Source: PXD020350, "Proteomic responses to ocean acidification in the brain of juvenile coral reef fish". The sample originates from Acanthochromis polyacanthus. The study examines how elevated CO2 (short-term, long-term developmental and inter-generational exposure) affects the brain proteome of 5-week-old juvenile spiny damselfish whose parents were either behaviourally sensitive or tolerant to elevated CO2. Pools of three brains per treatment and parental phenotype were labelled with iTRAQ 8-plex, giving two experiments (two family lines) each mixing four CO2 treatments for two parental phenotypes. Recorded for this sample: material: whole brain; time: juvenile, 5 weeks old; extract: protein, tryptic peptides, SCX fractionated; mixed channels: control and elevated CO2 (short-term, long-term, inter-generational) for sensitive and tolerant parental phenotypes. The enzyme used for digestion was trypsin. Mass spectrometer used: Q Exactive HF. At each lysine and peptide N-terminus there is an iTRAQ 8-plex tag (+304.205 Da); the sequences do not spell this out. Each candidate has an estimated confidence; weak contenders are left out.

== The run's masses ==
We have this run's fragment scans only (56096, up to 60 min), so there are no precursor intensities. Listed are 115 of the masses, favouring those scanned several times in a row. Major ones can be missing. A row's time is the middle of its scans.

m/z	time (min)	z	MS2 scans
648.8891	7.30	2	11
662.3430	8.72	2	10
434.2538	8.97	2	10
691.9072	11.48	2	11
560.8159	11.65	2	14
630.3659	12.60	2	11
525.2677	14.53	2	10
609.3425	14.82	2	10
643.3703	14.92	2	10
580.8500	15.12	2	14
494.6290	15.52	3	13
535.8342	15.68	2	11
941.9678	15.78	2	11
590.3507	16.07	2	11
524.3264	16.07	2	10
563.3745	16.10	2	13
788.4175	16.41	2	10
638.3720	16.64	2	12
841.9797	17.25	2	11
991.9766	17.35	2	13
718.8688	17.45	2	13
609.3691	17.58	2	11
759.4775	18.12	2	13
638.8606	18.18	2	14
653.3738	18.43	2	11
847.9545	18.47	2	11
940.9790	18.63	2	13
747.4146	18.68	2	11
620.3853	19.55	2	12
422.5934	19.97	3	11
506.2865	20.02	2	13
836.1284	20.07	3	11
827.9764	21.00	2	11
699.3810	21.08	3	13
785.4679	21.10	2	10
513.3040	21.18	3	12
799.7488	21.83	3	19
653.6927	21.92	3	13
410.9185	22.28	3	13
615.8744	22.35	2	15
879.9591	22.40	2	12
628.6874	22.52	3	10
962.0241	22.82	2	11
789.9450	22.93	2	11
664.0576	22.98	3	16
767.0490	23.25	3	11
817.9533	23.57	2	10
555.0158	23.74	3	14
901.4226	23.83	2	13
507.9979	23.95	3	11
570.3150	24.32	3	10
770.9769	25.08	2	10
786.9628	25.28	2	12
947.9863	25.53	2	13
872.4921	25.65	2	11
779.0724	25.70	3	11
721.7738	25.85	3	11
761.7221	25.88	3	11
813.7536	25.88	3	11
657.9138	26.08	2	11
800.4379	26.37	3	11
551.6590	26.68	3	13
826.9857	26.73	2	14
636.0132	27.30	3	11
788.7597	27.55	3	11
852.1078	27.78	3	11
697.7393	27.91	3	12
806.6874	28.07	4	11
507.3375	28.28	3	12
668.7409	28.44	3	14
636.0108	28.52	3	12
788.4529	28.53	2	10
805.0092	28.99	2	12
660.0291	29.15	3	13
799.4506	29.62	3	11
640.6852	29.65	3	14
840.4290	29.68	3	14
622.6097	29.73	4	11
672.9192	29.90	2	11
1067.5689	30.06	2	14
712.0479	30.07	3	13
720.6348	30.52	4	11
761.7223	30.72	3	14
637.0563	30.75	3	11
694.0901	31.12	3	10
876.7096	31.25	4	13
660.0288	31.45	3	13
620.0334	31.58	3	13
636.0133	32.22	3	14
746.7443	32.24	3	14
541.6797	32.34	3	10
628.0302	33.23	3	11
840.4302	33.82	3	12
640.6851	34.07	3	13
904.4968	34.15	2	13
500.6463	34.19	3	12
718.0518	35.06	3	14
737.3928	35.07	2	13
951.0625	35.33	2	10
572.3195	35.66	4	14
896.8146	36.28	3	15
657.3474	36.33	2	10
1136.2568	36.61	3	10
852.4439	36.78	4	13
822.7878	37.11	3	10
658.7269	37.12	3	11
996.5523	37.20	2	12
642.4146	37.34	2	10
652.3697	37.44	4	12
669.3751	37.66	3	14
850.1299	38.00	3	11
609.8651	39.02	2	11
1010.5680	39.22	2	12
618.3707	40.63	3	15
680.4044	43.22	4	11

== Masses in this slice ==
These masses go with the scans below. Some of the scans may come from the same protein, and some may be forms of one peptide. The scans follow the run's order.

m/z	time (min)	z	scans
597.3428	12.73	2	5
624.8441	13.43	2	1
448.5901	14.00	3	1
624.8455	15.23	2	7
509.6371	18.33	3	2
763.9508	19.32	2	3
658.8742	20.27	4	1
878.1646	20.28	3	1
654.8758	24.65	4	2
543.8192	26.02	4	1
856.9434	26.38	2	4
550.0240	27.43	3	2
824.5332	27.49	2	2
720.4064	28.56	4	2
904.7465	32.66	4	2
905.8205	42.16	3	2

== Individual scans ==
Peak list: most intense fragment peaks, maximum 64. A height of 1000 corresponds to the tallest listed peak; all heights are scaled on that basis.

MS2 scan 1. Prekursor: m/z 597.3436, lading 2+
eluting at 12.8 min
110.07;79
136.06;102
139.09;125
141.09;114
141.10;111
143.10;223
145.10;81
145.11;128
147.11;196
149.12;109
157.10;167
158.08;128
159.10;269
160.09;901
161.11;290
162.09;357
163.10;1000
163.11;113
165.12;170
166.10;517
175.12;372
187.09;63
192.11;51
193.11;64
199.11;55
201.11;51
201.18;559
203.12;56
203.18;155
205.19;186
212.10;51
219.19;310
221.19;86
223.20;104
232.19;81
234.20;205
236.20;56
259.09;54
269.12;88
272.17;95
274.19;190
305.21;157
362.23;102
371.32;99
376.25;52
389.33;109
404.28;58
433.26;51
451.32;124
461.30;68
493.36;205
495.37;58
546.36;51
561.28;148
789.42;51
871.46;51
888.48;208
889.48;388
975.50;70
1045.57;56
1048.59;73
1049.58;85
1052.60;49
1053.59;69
Interpretation: GALSTGEVR 90%
Fragment annotation:
- y1, 175.12
- y2, 274.19
- b1, 362.23
- b3, 546.36

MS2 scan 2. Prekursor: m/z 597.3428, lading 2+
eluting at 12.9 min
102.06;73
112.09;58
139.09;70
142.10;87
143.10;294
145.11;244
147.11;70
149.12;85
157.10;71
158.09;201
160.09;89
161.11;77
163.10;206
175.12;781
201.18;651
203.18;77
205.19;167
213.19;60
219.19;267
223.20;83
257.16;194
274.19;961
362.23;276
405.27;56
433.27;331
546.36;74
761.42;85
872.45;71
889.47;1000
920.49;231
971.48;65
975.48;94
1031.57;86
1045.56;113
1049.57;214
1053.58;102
The same precursor as scan 1 and at about the same time. Shared peaks include that scan's b1, b3, y1 and y2.
Interpretation: GALSTGEVR 99%
Fragment annotation:
- y2, 274.19
- y1, 175.12
- b2, 433.27
- b1, 362.23
- b7, 920.49
- y1-NH3, 158.09
- y2-NH3, 257.16
- y7, 761.42
- b3, 546.36
- imm E, 102.06
- imm R-NH3, 112.09
- a2, 405.27

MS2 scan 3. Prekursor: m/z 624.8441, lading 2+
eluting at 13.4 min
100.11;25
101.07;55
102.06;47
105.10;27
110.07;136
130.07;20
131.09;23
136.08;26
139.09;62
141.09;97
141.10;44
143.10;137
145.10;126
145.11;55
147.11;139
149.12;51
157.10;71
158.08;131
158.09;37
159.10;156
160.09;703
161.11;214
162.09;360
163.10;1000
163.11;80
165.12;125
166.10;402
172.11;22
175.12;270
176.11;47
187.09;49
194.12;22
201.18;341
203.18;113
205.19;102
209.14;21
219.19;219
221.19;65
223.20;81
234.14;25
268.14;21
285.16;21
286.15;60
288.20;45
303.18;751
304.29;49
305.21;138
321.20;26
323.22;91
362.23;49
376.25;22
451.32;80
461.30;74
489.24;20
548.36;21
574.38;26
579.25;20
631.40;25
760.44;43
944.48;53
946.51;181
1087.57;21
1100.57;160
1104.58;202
Interpretation: GVLGEADQR 99%
Fragment annotation:
- y2, 303.18
- y1, 175.12
- b7, 946.51
- intact tag, 305.21
- b2, 461.30
- y2-NH3, 286.15
- imm Q, 101.07
- b1, 362.23
- imm E, 102.06
- b5, 760.44
- y1-NH3, 158.09
- b3, 574.38
- b4, 631.40
- y2-H2O, 285.16
- y4, 489.24

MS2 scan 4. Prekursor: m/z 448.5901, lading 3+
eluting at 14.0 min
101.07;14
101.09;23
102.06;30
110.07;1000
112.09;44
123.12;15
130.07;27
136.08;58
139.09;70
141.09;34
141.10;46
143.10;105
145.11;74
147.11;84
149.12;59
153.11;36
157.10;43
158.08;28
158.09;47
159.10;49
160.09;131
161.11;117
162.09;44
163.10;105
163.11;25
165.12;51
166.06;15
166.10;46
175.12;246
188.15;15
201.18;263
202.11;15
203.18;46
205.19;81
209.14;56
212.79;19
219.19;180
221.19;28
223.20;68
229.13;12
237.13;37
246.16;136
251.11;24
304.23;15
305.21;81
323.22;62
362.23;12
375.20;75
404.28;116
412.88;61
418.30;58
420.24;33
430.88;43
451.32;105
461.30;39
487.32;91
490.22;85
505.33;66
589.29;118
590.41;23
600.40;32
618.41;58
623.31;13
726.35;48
Interpretation: VTLHVDEAR 99%
Fragment annotation:
- imm H, 110.07
- y1, 175.12
- y2, 246.16
- y5, 589.29
- b1, 404.28
- b2-H2O, 487.32
- y4, 490.22
- intact tag, 305.21
- y3, 375.20
- b2, 505.33
- b3, 618.41
- int(HV-CO), 209.14
- y6, 726.35
- y1-NH3, 158.09
- imm R-NH3, 112.09
- int(HV), 237.13
- b3-H2O, 600.40
- imm E, 102.06
- y2-NH3, 229.13

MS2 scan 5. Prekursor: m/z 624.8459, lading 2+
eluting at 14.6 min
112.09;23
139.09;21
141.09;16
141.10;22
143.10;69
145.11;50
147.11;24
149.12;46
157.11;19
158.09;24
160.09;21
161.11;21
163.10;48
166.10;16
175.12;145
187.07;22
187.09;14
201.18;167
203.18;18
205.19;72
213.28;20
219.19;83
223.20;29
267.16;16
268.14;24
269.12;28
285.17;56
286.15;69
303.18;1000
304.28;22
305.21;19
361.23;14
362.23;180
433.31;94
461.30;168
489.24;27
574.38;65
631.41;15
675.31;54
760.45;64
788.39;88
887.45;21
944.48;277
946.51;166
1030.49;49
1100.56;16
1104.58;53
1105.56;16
Same precursor as scan 3. Shared peaks include scan 3's b2, b3, b4, b5, b7, y1, y2 and y4.
Interpretation: GVLGEADQR 99%
Fragment annotation:
- y2, 303.18
- b1, 362.23
- b2, 461.30
- b7, 946.51
- y1, 175.12
- a2, 433.31
- y7, 788.39
- y2-NH3, 286.15
- b3, 574.38
- b5, 760.45
- y2-H2O, 285.17
- y6, 675.31
- y4, 489.24
- y1-NH3, 158.09
- imm R-NH3, 112.09
- int(GE), 187.07
- y8, 887.45
- intact tag, 305.21
- y1-H2O, 157.11
- b4, 631.41

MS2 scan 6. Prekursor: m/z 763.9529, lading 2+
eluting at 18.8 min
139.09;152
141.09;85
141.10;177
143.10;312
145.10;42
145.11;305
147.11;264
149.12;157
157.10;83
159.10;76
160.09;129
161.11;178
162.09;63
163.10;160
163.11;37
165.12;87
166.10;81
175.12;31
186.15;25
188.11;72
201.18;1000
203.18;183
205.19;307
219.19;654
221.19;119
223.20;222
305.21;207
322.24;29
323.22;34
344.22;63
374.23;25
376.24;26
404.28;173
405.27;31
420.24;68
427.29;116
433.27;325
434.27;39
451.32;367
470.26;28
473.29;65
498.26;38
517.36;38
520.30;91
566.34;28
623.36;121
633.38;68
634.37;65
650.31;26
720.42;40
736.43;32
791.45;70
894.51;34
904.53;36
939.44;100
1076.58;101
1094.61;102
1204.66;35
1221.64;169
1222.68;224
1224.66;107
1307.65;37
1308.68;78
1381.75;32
Interpretation: QSLSALGDK 99%
Fragment annotation:
- y1, 451.32
- b1, 433.27
- intact tag, 305.21
- y3, 623.36
- b8, 1076.58
- b2, 520.30
- b5, 791.45
- b3, 633.38
- b4, 720.42
- b6, 904.53
- y6, 894.51
- a1, 405.27
- y2, 566.34

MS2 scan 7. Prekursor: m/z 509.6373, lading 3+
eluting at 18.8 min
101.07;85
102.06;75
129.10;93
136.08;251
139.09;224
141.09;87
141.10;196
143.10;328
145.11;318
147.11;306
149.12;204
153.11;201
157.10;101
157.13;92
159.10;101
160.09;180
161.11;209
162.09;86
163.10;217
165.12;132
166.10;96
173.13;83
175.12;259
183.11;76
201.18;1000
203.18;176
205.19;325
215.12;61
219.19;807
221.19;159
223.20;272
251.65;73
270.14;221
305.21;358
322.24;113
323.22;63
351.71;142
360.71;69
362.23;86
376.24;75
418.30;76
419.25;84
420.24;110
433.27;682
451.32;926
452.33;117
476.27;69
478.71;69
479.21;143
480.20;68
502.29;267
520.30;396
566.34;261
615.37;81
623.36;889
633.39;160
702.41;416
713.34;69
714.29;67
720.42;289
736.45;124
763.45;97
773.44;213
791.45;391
The same neutral mass as scan 6, at another charge and at about the same time. The peaks in common include scan 6's b1, b2, b3, b4, b5, y1, y2 and y3.
Interpretation: QSLSALGDK 99%
Fragment annotation:
- y1, 451.32
- y3, 623.36
- b1, 433.27
- b4-H2O, 702.41
- b2, 520.30
- b5, 791.45
- intact tag, 305.21
- b4, 720.42
- b2-H2O, 502.29
- y2, 566.34
- b5-H2O, 773.44
- b3, 633.39
- y4, 736.45
- a5, 763.45
- imm Q, 101.07
- b3-H2O, 615.37

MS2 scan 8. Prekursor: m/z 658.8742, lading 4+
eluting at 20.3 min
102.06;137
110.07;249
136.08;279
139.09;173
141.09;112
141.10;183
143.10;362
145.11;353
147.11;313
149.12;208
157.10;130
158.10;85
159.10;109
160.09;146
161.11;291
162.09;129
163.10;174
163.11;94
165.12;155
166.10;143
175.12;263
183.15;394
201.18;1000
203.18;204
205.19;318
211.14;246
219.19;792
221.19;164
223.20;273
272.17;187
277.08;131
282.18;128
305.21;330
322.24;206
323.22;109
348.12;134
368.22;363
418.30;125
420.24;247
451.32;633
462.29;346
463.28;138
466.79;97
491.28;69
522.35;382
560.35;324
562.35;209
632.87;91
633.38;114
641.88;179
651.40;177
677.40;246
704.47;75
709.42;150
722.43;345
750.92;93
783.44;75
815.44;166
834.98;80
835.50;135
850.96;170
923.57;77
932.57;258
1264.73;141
Interpretation: DAKPVYAM[+15.9949]EAPLAEAK 99%
Fragment annotation:
- y1, 451.32
- y2, 522.35
- b3(2+), 462.29
- y4, 722.43
- intact tag, 305.21
- b5(2+), 560.35
- imm Y, 136.08
- y6, 932.57
- b1, 420.24
- b7(2+), 677.40
- b6(2+), 641.88
- y3, 651.40
- b10(2+), 850.96
- b9(2+), 815.44
- b6-H2O, 1264.73
- a2, 463.28
- imm E, 102.06
- int(AM[+15.9949]E), 348.12
- int(APL), 282.18
- y3-H2O, 633.38
- y6(2+), 466.79
- b8(2+), 750.92
- b6-H2O(2+), 632.87
- b3, 923.57
- b2, 491.28

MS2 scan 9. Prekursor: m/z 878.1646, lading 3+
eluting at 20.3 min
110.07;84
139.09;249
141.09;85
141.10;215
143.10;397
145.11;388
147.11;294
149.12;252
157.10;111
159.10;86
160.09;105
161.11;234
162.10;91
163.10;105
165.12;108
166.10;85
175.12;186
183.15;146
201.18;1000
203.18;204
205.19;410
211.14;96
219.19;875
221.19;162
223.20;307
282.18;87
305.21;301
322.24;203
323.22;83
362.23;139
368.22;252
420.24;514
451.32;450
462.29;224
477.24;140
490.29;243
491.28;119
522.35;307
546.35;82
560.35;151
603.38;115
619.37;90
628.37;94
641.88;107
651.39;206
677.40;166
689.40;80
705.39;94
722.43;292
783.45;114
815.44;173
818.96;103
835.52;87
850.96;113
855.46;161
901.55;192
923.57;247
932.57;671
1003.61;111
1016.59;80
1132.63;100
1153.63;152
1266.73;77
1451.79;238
Same neutral mass as scan 8, in a different charge state and at about the same time. Recurring here: that scan's b7(2+), b9(2+), b10(2+), y1, y2, y3, y4 and y6.
Interpretation: DAKPVYAM[+15.9949]EAPLAEAK 99%
Fragment annotation:
- y6, 932.57
- b1, 420.24
- y1, 451.32
- y2, 522.35
- intact tag, 305.21
- y4, 722.43
- b3, 923.57
- b3(2+), 462.29
- y3, 651.39
- b9(2+), 815.44
- b7(2+), 677.40
- y13(2+), 855.46
- b5(2+), 560.35
- b2, 491.28
- b10(2+), 850.96
- y7, 1003.61
- b6(2+), 641.88
- y8, 1132.63
- y5, 835.52
- int(APL), 282.18

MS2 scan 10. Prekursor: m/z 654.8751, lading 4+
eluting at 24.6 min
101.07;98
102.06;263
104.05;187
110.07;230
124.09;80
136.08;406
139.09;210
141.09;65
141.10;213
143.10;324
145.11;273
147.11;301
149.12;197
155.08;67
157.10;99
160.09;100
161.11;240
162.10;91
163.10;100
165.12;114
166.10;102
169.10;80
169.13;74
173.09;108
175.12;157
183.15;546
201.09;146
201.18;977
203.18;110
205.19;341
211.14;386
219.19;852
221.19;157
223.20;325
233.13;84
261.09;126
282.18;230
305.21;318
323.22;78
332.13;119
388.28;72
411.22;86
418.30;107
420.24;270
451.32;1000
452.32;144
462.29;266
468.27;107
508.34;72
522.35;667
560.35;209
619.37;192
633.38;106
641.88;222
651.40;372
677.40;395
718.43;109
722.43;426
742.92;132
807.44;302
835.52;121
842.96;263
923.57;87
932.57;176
Compared with scan 8, the neutral mass is about 16.00 Da lighter. Shared peaks include scan 8's b5(2+), b6(2+), b7(2+), y1, y2, y3, y4 and y6. Moved by the same mass, divided by the ion's charge: that scan's b8(2+) to 742.92, b9(2+) to 807.44, b10(2+) to 842.96.
Interpretation: DAKPVYAMEAPLAEAK 99%
Fragment annotation:
- y1, 451.32
- y2, 522.35
- y4, 722.43
- imm Y, 136.08
- b7(2+), 677.40
- y3, 651.40
- intact tag, 305.21
- b9(2+), 807.44
- b1, 420.24
- b3(2+), 462.29
- imm E, 102.06
- b10(2+), 842.96
- int(APL), 282.18
- b6(2+), 641.88
- b5(2+), 560.35
- imm M, 104.05
- y6, 932.57
- b8(2+), 742.92
- y5, 835.52
- int(AME), 332.13
- y3-H2O, 633.38
- b3, 923.57
- int(EAPL), 411.22

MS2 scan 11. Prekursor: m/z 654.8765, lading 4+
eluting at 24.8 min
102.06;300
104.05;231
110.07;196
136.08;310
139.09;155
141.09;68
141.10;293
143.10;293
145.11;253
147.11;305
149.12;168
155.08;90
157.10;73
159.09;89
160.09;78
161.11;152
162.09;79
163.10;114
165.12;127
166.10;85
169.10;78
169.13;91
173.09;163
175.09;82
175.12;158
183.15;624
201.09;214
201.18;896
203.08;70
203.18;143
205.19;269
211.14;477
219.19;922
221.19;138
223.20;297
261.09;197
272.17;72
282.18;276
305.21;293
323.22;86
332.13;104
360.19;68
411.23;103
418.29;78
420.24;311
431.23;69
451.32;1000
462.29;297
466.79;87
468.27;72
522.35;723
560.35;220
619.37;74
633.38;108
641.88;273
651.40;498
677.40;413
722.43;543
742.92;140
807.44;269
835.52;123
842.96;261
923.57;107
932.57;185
The same precursor as scan 10 and at about the same time. The peaks in common include scan 10's b9(2+), b10(2+), y1, y2, y3, y4, y5 and y6.
Interpretation: DAKPVYAMEAPLAEAK 99%
Fragment annotation:
- y1, 451.32
- y2, 522.35
- int(PL-CO), 183.15
- y4, 722.43
- y3, 651.40
- int(PL), 211.14
- b7(2+), 677.40
- b1, 420.24
- imm Y, 136.08
- imm E, 102.06
- b3(2+), 462.29
- int(AP-CO), 141.10
- intact tag, 305.21
- int(APL), 282.18
- b6(2+), 641.88
- b9(2+), 807.44
- b10(2+), 842.96
- imm M, 104.05
- b5(2+), 560.35
- int(EA), 201.09
- int(ME), 261.09
- y6, 932.57
- int(EA-CO), 173.09
- b8(2+), 742.92
- y5, 835.52
- y3-H2O, 633.38
- b3, 923.57
- int(AME), 332.13
- y6(2+), 466.79
- int(AM-CO), 175.09
- int(AP), 169.10
- int(AM), 203.08
- int(PVYA), 431.23
- int(PVY), 360.19

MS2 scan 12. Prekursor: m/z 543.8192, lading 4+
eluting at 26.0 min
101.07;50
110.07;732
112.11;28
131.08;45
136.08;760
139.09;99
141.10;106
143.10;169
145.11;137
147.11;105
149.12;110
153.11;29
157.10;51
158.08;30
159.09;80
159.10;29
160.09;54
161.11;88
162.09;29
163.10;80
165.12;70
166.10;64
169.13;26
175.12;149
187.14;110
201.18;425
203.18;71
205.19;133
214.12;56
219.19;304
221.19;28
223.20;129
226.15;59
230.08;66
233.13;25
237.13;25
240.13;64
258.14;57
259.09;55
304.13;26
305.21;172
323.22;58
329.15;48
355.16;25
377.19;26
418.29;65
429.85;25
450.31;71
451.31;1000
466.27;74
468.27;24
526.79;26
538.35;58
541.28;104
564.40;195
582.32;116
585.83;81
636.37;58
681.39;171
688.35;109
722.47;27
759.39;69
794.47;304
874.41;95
Interpretation: GGYVLHVGTVYGTLK 99%
Fragment annotation:
- y1, 451.31
- imm Y, 136.08
- imm H, 110.07
- b5, 794.47
- y2, 564.40
- intact tag, 305.21
- b4, 681.39
- b3, 582.32
- b9-H2O(2+), 585.83
- b6(2+), 466.27
- int(VGT-H2O), 240.13
- int(VGT), 258.14
- int(VG), 157.10
- y4, 722.47
- int(HV), 237.13

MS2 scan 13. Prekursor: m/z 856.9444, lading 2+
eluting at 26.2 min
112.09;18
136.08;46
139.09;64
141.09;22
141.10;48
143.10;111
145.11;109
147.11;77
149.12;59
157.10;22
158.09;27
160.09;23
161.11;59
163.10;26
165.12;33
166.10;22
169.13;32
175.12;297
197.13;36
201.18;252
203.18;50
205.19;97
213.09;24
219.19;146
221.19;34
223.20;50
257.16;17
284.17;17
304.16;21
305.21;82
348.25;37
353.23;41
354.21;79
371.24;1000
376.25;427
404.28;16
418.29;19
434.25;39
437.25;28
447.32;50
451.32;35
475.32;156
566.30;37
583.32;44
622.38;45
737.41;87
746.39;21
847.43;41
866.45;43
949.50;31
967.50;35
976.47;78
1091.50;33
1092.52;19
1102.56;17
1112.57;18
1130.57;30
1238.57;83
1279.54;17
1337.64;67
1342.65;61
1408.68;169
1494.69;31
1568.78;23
Interpretation: AVFDETYPDPVR 99%
Fragment annotation:
- y3, 371.24
- b1, 376.25
- y1, 175.12
- b2, 475.32
- b4, 737.41
- y10, 1238.57
- intact tag, 305.21
- y3-NH3, 354.21
- y8, 976.47
- y11, 1337.64
- b9, 1342.65
- a2, 447.32
- imm Y, 136.08
- b3, 622.38
- y5, 583.32
- b5, 866.45
- y3-H2O, 353.23
- y7, 847.43
- a1, 348.25
- y5-NH3, 566.30
- int(PV), 197.13
- b6, 967.50
- y9, 1091.50
- int(PV-CO), 169.13
- b6-H2O, 949.50
- b7, 1130.57
- y1-NH3, 158.09
- int(PD), 213.09
- y6, 746.39
- b7-H2O, 1112.57
- imm R-NH3, 112.09
- y2-NH3, 257.16

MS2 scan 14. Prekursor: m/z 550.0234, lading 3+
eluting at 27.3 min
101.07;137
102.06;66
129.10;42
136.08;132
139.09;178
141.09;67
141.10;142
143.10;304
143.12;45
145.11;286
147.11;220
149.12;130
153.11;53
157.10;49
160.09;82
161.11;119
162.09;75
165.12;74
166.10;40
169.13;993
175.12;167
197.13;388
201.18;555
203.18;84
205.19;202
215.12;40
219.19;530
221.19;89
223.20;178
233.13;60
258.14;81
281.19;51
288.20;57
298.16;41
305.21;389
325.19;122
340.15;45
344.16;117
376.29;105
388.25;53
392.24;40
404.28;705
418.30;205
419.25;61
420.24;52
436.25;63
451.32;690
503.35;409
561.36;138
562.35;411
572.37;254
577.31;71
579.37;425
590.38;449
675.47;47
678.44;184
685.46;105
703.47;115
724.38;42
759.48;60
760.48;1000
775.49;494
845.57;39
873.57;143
Interpretation: VVSIGIPVQK 99%
Fragment annotation:
- b5, 760.48
- int(PV-CO), 169.13
- b1, 404.28
- y1, 451.32
- y4, 775.49
- b3, 590.38
- y2, 579.37
- y2-NH3, 562.35
- b2, 503.35
- intact tag, 305.21
- int(PV), 197.13
- b3-H2O, 572.37
- y3, 678.44
- b6, 873.57
- y2-H2O, 561.36
- imm Q, 101.07
- int(PVQ), 325.19
- b4, 703.47
- b4-H2O, 685.46
- a1, 376.29
- int(SIG), 258.14
- y4(2+), 388.25
- a4, 675.47
- a6, 845.57

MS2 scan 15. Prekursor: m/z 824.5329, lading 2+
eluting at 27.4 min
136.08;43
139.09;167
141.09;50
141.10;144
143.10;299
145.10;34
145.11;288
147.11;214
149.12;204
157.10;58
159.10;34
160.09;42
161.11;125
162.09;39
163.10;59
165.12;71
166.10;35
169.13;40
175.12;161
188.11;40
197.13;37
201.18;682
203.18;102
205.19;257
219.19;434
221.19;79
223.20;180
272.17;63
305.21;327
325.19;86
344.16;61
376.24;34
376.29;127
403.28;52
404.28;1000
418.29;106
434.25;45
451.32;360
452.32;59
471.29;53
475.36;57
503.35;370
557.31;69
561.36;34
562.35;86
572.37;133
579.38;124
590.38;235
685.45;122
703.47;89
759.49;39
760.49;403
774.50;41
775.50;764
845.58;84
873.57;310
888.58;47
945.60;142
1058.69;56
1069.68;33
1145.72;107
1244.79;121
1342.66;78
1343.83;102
Same neutral mass as scan 14, in a different charge state and at about the same time. Shared peaks include scan 14's b2, b3, b4, b5, b6, y1, y2 and y4.
Interpretation: VVSIGIPVQK 99%
Fragment annotation:
- b1, 404.28
- y4, 775.50
- b5, 760.49
- b2, 503.35
- y1, 451.32
- intact tag, 305.21
- b6, 873.57
- b3, 590.38
- y6, 945.60
- b3-H2O, 572.37
- a1, 376.29
- y2, 579.38
- b4-H2O, 685.45
- y9, 1244.79
- y8, 1145.72
- b4, 703.47
- y2-NH3, 562.35
- int(PVQ), 325.19
- a6, 845.58
- a2, 475.36
- y7, 1058.69
- y5, 888.58
- int(PV-CO), 169.13
- int(PV), 197.13
- y2-H2O, 561.36
- b8, 1069.68

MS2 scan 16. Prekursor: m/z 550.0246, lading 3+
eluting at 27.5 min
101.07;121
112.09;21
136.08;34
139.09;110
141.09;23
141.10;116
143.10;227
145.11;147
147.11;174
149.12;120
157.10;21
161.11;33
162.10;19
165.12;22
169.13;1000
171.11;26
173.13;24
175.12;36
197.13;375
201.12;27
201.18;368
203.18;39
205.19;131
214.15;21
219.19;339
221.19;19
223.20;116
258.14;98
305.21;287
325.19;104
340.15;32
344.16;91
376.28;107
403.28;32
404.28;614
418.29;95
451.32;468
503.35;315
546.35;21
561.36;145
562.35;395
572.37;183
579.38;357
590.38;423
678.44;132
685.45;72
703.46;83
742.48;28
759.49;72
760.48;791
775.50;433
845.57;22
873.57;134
The same neutral mass as scan 15, at another charge and at about the same time. Recurring here: scan 15's b2, b3, b4, b5, b6, y1, y2 and y4.
Interpretation: VVSIGIPVQK 99%
Fragment annotation:
- int(PV-CO), 169.13
- b5, 760.48
- b1, 404.28
- y1, 451.32
- y4, 775.50
- b3, 590.38
- y2-NH3, 562.35
- int(PV), 197.13
- y2, 579.38
- b2, 503.35
- intact tag, 305.21
- b3-H2O, 572.37
- y2-H2O, 561.36
- b6, 873.57
- y3, 678.44
- imm Q, 101.07
- a1, 376.28
- int(PVQ), 325.19
- int(SIG), 258.14
- b4, 703.46
- b4-H2O, 685.45
- b5-H2O, 742.48
- int(SI), 201.12
- int(IG), 171.11
- int(SI-CO), 173.13
- a6, 845.57

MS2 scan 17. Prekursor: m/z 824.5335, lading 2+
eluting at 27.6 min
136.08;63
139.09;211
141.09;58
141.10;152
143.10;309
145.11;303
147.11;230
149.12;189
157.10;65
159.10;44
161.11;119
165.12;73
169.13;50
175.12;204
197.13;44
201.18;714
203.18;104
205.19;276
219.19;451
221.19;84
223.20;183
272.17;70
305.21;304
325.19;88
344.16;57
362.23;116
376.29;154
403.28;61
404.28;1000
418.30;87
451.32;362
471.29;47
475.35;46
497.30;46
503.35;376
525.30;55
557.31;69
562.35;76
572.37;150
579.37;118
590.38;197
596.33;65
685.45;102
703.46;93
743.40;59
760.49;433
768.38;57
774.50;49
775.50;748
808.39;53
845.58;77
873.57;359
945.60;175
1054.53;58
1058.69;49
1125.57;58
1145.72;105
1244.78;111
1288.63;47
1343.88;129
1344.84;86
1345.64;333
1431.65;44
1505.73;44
The same neutral mass as scan 16, in a different charge state and at about the same time. The peaks in common include scan 16's b2, b3, b4, b5, b6, y1, y2 and y4.
Interpretation: VVSIGIPVQK 99%
Fragment annotation:
- b1, 404.28
- y4, 775.50
- b5, 760.49
- b2, 503.35
- y1, 451.32
- b6, 873.57
- intact tag, 305.21
- b3, 590.38
- y6, 945.60
- a1, 376.29
- b3-H2O, 572.37
- y2, 579.37
- y9, 1244.78
- y8, 1145.72
- b4-H2O, 685.45
- b4, 703.46
- int(PVQ), 325.19
- a6, 845.58
- y2-NH3, 562.35
- int(PV-CO), 169.13
- y7, 1058.69
- a2, 475.35
- int(PV), 197.13
Probably mixed in: GYAFVQYVNER [z=2] - y1 175.12, b2 525.30, b3 596.33, b4 743.40, y6 808.39, y8 1054.53, y9 1125.57, y10 1288.63

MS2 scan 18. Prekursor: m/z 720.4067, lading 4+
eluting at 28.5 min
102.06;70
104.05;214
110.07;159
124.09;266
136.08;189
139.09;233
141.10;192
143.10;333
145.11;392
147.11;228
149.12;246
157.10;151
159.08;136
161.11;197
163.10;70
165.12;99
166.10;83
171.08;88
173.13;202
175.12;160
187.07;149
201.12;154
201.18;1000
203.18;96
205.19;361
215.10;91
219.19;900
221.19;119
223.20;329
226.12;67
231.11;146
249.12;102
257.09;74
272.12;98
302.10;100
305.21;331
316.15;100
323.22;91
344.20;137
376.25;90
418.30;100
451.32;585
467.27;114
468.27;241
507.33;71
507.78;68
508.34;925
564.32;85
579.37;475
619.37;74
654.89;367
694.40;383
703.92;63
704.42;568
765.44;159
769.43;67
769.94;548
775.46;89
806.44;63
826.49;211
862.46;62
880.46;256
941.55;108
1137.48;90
Interpretation: SKSPQTAVMLFTVDADAGK 99%
Fragment annotation:
- y2, 508.34
- y1, 451.32
- b8(2+), 704.42
- b9(2+), 769.94
- y3, 579.37
- y4, 694.40
- b7(2+), 654.89
- intact tag, 305.21
- y6, 880.46
- imm M, 104.05
- b10(2+), 826.49
- y5, 765.44
- int(VML), 344.20
- int(DAD), 302.10
- int(TVD), 316.15
- b6(2+), 619.37
- y6-H2O, 862.46

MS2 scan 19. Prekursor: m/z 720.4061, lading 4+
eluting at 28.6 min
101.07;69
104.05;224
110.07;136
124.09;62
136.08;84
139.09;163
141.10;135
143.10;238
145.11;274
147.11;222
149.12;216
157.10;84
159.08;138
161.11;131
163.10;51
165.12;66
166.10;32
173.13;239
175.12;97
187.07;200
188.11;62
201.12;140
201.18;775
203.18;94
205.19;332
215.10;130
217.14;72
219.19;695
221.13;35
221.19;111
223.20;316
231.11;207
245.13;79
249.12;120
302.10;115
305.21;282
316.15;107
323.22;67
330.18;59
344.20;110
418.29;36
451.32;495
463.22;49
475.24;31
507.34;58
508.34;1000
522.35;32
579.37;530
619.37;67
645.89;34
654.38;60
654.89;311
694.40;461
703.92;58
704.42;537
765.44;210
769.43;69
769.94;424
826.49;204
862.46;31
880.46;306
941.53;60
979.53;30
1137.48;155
The same precursor as scan 18 and at about the same time. Recurring here: scan 18's b9(2+), b10(2+), y1, y2, y3, y4, y5 and y6.
Interpretation: SKSPQTAVMLFTVDADAGK 99%
Fragment annotation:
- y2, 508.34
- b8(2+), 704.42
- y3, 579.37
- y1, 451.32
- y4, 694.40
- b9(2+), 769.94
- b7(2+), 654.89
- y6, 880.46
- intact tag, 305.21
- int(TV-CO), 173.13
- imm M, 104.05
- y5, 765.44
- int(FT-H2O), 231.11
- b10(2+), 826.49
- int(DA), 187.07
- int(TV), 201.12
- int(DA-CO), 159.08
- int(VD), 215.10
- int(FT), 249.12
- int(DAD), 302.10
- int(TVD), 316.15
- int(ML), 245.13
- int(ML-CO), 217.14
- imm Q, 101.07
- b6(2+), 619.37
- b12-H2O(2+), 941.53
- int(FT-CO), 221.13
- b7-H2O(2+), 645.89
- y6-H2O, 862.46
- y7, 979.53

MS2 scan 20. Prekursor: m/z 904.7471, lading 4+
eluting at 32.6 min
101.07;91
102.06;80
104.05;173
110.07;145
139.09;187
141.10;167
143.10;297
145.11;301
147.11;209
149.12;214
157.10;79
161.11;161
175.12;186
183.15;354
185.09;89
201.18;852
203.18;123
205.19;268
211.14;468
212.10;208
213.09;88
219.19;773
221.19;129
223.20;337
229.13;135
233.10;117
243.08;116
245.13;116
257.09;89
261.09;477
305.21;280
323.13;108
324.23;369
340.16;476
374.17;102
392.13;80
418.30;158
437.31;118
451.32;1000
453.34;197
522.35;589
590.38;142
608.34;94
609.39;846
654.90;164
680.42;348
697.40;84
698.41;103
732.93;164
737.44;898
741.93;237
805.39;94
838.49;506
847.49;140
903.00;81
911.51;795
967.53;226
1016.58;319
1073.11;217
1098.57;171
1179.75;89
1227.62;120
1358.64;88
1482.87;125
Interpretation: TKEVIESSPNQPLLIMEMETGASAK 99%
Fragment annotation:
- y1, 451.32
- y5, 737.44
- y3, 609.39
- b11(2+), 911.51
- y2, 522.35
- y6, 838.49
- int(ME), 261.09
- int(PNQ), 340.16
- int(PL), 211.14
- int(PLL), 324.23
- int(PL-CO), 183.15
- y4, 680.42
- b13(2+), 1016.58
- intact tag, 305.21
- b8(2+), 741.93
- y7, 967.53
- b14(2+), 1073.11
- int(PN), 212.10
- imm M, 104.05
- y8, 1098.57
- b6(2+), 654.90
- b8-H2O(2+), 732.93
- b5(2+), 590.38
- b10(2+), 847.49
- b8, 1482.87
- y9, 1227.62
- int(PLLI), 437.31
- int(ME-CO), 233.10
- int(ME-H2O), 243.08
- int(IM), 245.13
- b7(2+), 698.41
- int(IME), 374.17
- imm Q, 101.07
- b5, 1179.75
- int(SP), 185.09
- y10, 1358.64
- int(PLLIME), 697.40
- b11-NH3(2+), 903.00
- imm E, 102.06
- int(MEM), 392.13
- int(SP-CO), 157.10

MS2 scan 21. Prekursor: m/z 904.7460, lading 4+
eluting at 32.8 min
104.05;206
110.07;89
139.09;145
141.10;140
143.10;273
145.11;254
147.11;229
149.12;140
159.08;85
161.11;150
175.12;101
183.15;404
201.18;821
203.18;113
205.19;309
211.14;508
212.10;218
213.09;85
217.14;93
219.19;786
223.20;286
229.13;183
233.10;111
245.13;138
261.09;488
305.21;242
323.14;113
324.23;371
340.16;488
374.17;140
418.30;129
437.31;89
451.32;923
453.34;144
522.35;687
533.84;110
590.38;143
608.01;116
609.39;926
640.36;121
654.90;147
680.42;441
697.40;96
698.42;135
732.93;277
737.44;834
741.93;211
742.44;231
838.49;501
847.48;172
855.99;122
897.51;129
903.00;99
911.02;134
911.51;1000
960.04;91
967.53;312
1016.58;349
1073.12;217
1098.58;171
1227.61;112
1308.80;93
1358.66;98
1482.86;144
The same precursor as scan 20 and at about the same time. Shared peaks include scan 20's y3, y4, y5, y6, y7, y8, y9 and y10.
Interpretation: TKEVIESSPNQPLLIMEMETGASAK 99%
Fragment annotation:
- b11(2+), 911.51
- y3, 609.39
- y1, 451.32
- y5, 737.44
- y2, 522.35
- int(PL), 211.14
- y6, 838.49
- int(PNQ), 340.16
- int(ME), 261.09
- y4, 680.42
- int(PL-CO), 183.15
- int(PLL), 324.23
- b13(2+), 1016.58
- y7, 967.53
- b8-H2O(2+), 732.93
- intact tag, 305.21
- b8(2+) 13C, 742.44
- int(PN), 212.10
- b14(2+), 1073.12
- b8(2+), 741.93
- imm M, 104.05
- b10(2+), 847.48
- y8, 1098.58
- b6(2+), 654.90
- b8, 1482.86
- b5(2+), 590.38
- int(IME), 374.17
- int(IM), 245.13
- b7(2+), 698.42
- y9, 1227.61
- int(ME-CO), 233.10
- b4(2+), 533.84
- b11-NH3(2+), 903.00
- y10, 1358.66
- int(PLLIME), 697.40
- b6, 1308.80
- int(IM-CO), 217.14
- b12(2+), 960.04
- int(PLLI), 437.31
- int(TG), 159.08

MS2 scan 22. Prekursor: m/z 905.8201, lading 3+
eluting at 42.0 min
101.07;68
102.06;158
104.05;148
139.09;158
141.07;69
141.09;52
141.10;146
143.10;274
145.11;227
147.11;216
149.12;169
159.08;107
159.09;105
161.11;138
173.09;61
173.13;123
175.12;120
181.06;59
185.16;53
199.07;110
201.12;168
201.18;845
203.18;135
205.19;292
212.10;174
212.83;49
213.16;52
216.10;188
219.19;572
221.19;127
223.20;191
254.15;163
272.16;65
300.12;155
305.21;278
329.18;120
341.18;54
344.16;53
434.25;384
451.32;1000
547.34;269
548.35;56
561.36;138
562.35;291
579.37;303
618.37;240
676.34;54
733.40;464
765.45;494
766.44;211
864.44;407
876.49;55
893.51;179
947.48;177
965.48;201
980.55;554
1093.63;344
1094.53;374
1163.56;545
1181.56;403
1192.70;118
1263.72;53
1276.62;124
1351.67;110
Interpretation: EIADMTESIGTAVISQWQK 99%
Fragment annotation:
- y1, 451.32
- y5, 980.55
- b8-H2O, 1163.56
- y3, 765.45
- b4, 733.40
- b5, 864.44
- b8, 1181.56
- b1, 434.25
- b7, 1094.53
- y6, 1093.63
- y2, 579.37
- y2-NH3, 562.35
- intact tag, 305.21
- b2, 547.34
- b3, 618.37
- b6, 965.48
- int(SQ), 216.10
- y4, 893.51
- b6-H2O, 947.48
- int(SI), 201.12
- int(IGT-H2O), 254.15
- imm E, 102.06
- imm M, 104.05
- y2-H2O, 561.36
- b9-H2O, 1276.62
- int(SI-CO), 173.13
- int(ISQ), 329.18
- y7, 1192.70
- b10, 1351.67
- int(GT), 159.08
- imm W, 159.09
- int(GT-H2O), 141.07
- imm Q, 101.07
- int(IGT), 272.16
- int(TA), 173.09
- y4-NH3, 876.49
- y8, 1263.72
- int(VI-CO), 185.16
- int(VI), 213.16

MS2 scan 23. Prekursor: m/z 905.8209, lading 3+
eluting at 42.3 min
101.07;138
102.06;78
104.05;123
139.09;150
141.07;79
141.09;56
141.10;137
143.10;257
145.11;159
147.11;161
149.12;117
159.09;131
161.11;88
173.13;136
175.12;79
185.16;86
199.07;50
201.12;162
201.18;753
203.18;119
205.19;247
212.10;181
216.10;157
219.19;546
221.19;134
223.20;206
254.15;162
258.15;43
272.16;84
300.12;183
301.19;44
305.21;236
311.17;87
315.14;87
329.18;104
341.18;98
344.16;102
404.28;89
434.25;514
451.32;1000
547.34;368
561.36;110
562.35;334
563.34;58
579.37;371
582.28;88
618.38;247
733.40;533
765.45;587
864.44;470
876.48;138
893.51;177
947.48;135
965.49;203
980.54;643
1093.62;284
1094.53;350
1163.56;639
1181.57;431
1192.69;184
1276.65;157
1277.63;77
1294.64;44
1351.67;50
The same precursor as scan 22 and at about the same time. Shared peaks include that scan's b10, y1, y2, y3, y4, y5, y6 and y7.
Interpretation: EIADMTESIGTAVISQWQK 99%
Fragment annotation:
- y1, 451.32
- y5, 980.54
- b8-H2O, 1163.56
- y3, 765.45
- b4, 733.40
- b1, 434.25
- b5, 864.44
- b8, 1181.57
- y2, 579.37
- b2, 547.34
- b7, 1094.53
- y2-NH3, 562.35
- y6, 1093.62
- b3, 618.38
- intact tag, 305.21
- b6, 965.49
- y7, 1192.69
- y4, 893.51
- int(SI), 201.12
- int(IGT-H2O), 254.15
- int(SQ), 216.10
- b9-H2O, 1276.65
- imm Q, 101.07
- y4-NH3, 876.48
- int(SI-CO), 173.13
- b6-H2O, 947.48
- imm W, 159.09
- imm M, 104.05
- y2-H2O, 561.36
- int(ISQ), 329.18
- int(QW), 315.14
- int(ISQ-H2O), 311.17
- int(IGT), 272.16
- imm E, 102.06
- b10, 1351.67
- b9, 1294.64
- int(SIG), 258.15

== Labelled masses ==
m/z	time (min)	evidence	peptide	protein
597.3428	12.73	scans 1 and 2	GALSTGEVR	AARS
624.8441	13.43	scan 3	GVLGEADQR	AARS
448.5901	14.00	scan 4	VTLHVDEAR	AARS
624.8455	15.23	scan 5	GVLGEADQR	AARS
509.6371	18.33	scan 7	QSLSALGDK	AARS
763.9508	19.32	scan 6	QSLSALGDK	AARS
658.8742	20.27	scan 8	DAKPVYAM[+15.9949]EAPLAEAK	AARS
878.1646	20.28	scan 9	DAKPVYAM[+15.9949]EAPLAEAK	AARS
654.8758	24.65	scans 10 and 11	DAKPVYAMEAPLAEAK	AARS
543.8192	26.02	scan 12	GGYVLHVGTVYGTLK	AARS
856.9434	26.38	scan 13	AVFDETYPDPVR	AARS
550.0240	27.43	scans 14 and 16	VVSIGIPVQK	AARS
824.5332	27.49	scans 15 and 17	VVSIGIPVQK	AARS
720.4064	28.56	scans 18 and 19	SKSPQTAVMLFTVDADAGK	AARS
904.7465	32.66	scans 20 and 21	TKEVIESSPNQPLLIMEMETGASAK	AARS
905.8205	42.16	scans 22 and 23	EIADMTESIGTAVISQWQK	AARS

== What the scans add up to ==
- Scans 1, 2, 3, 4, 5, 6, 7, 8, 9, 10, 11, 12, 13, 14, 15, 16, 17, 18, 19, 20, 21, 22 and 23: 11 peptides of Alanine--tRNA ligase (AARS, A0A3Q1FTP4). These scans cover residues 570-584, 589-597, 617-625, 642-650, 662-677, 684-705, 772-780, 794-812, 845-869 and 880-898 of its 966 residues.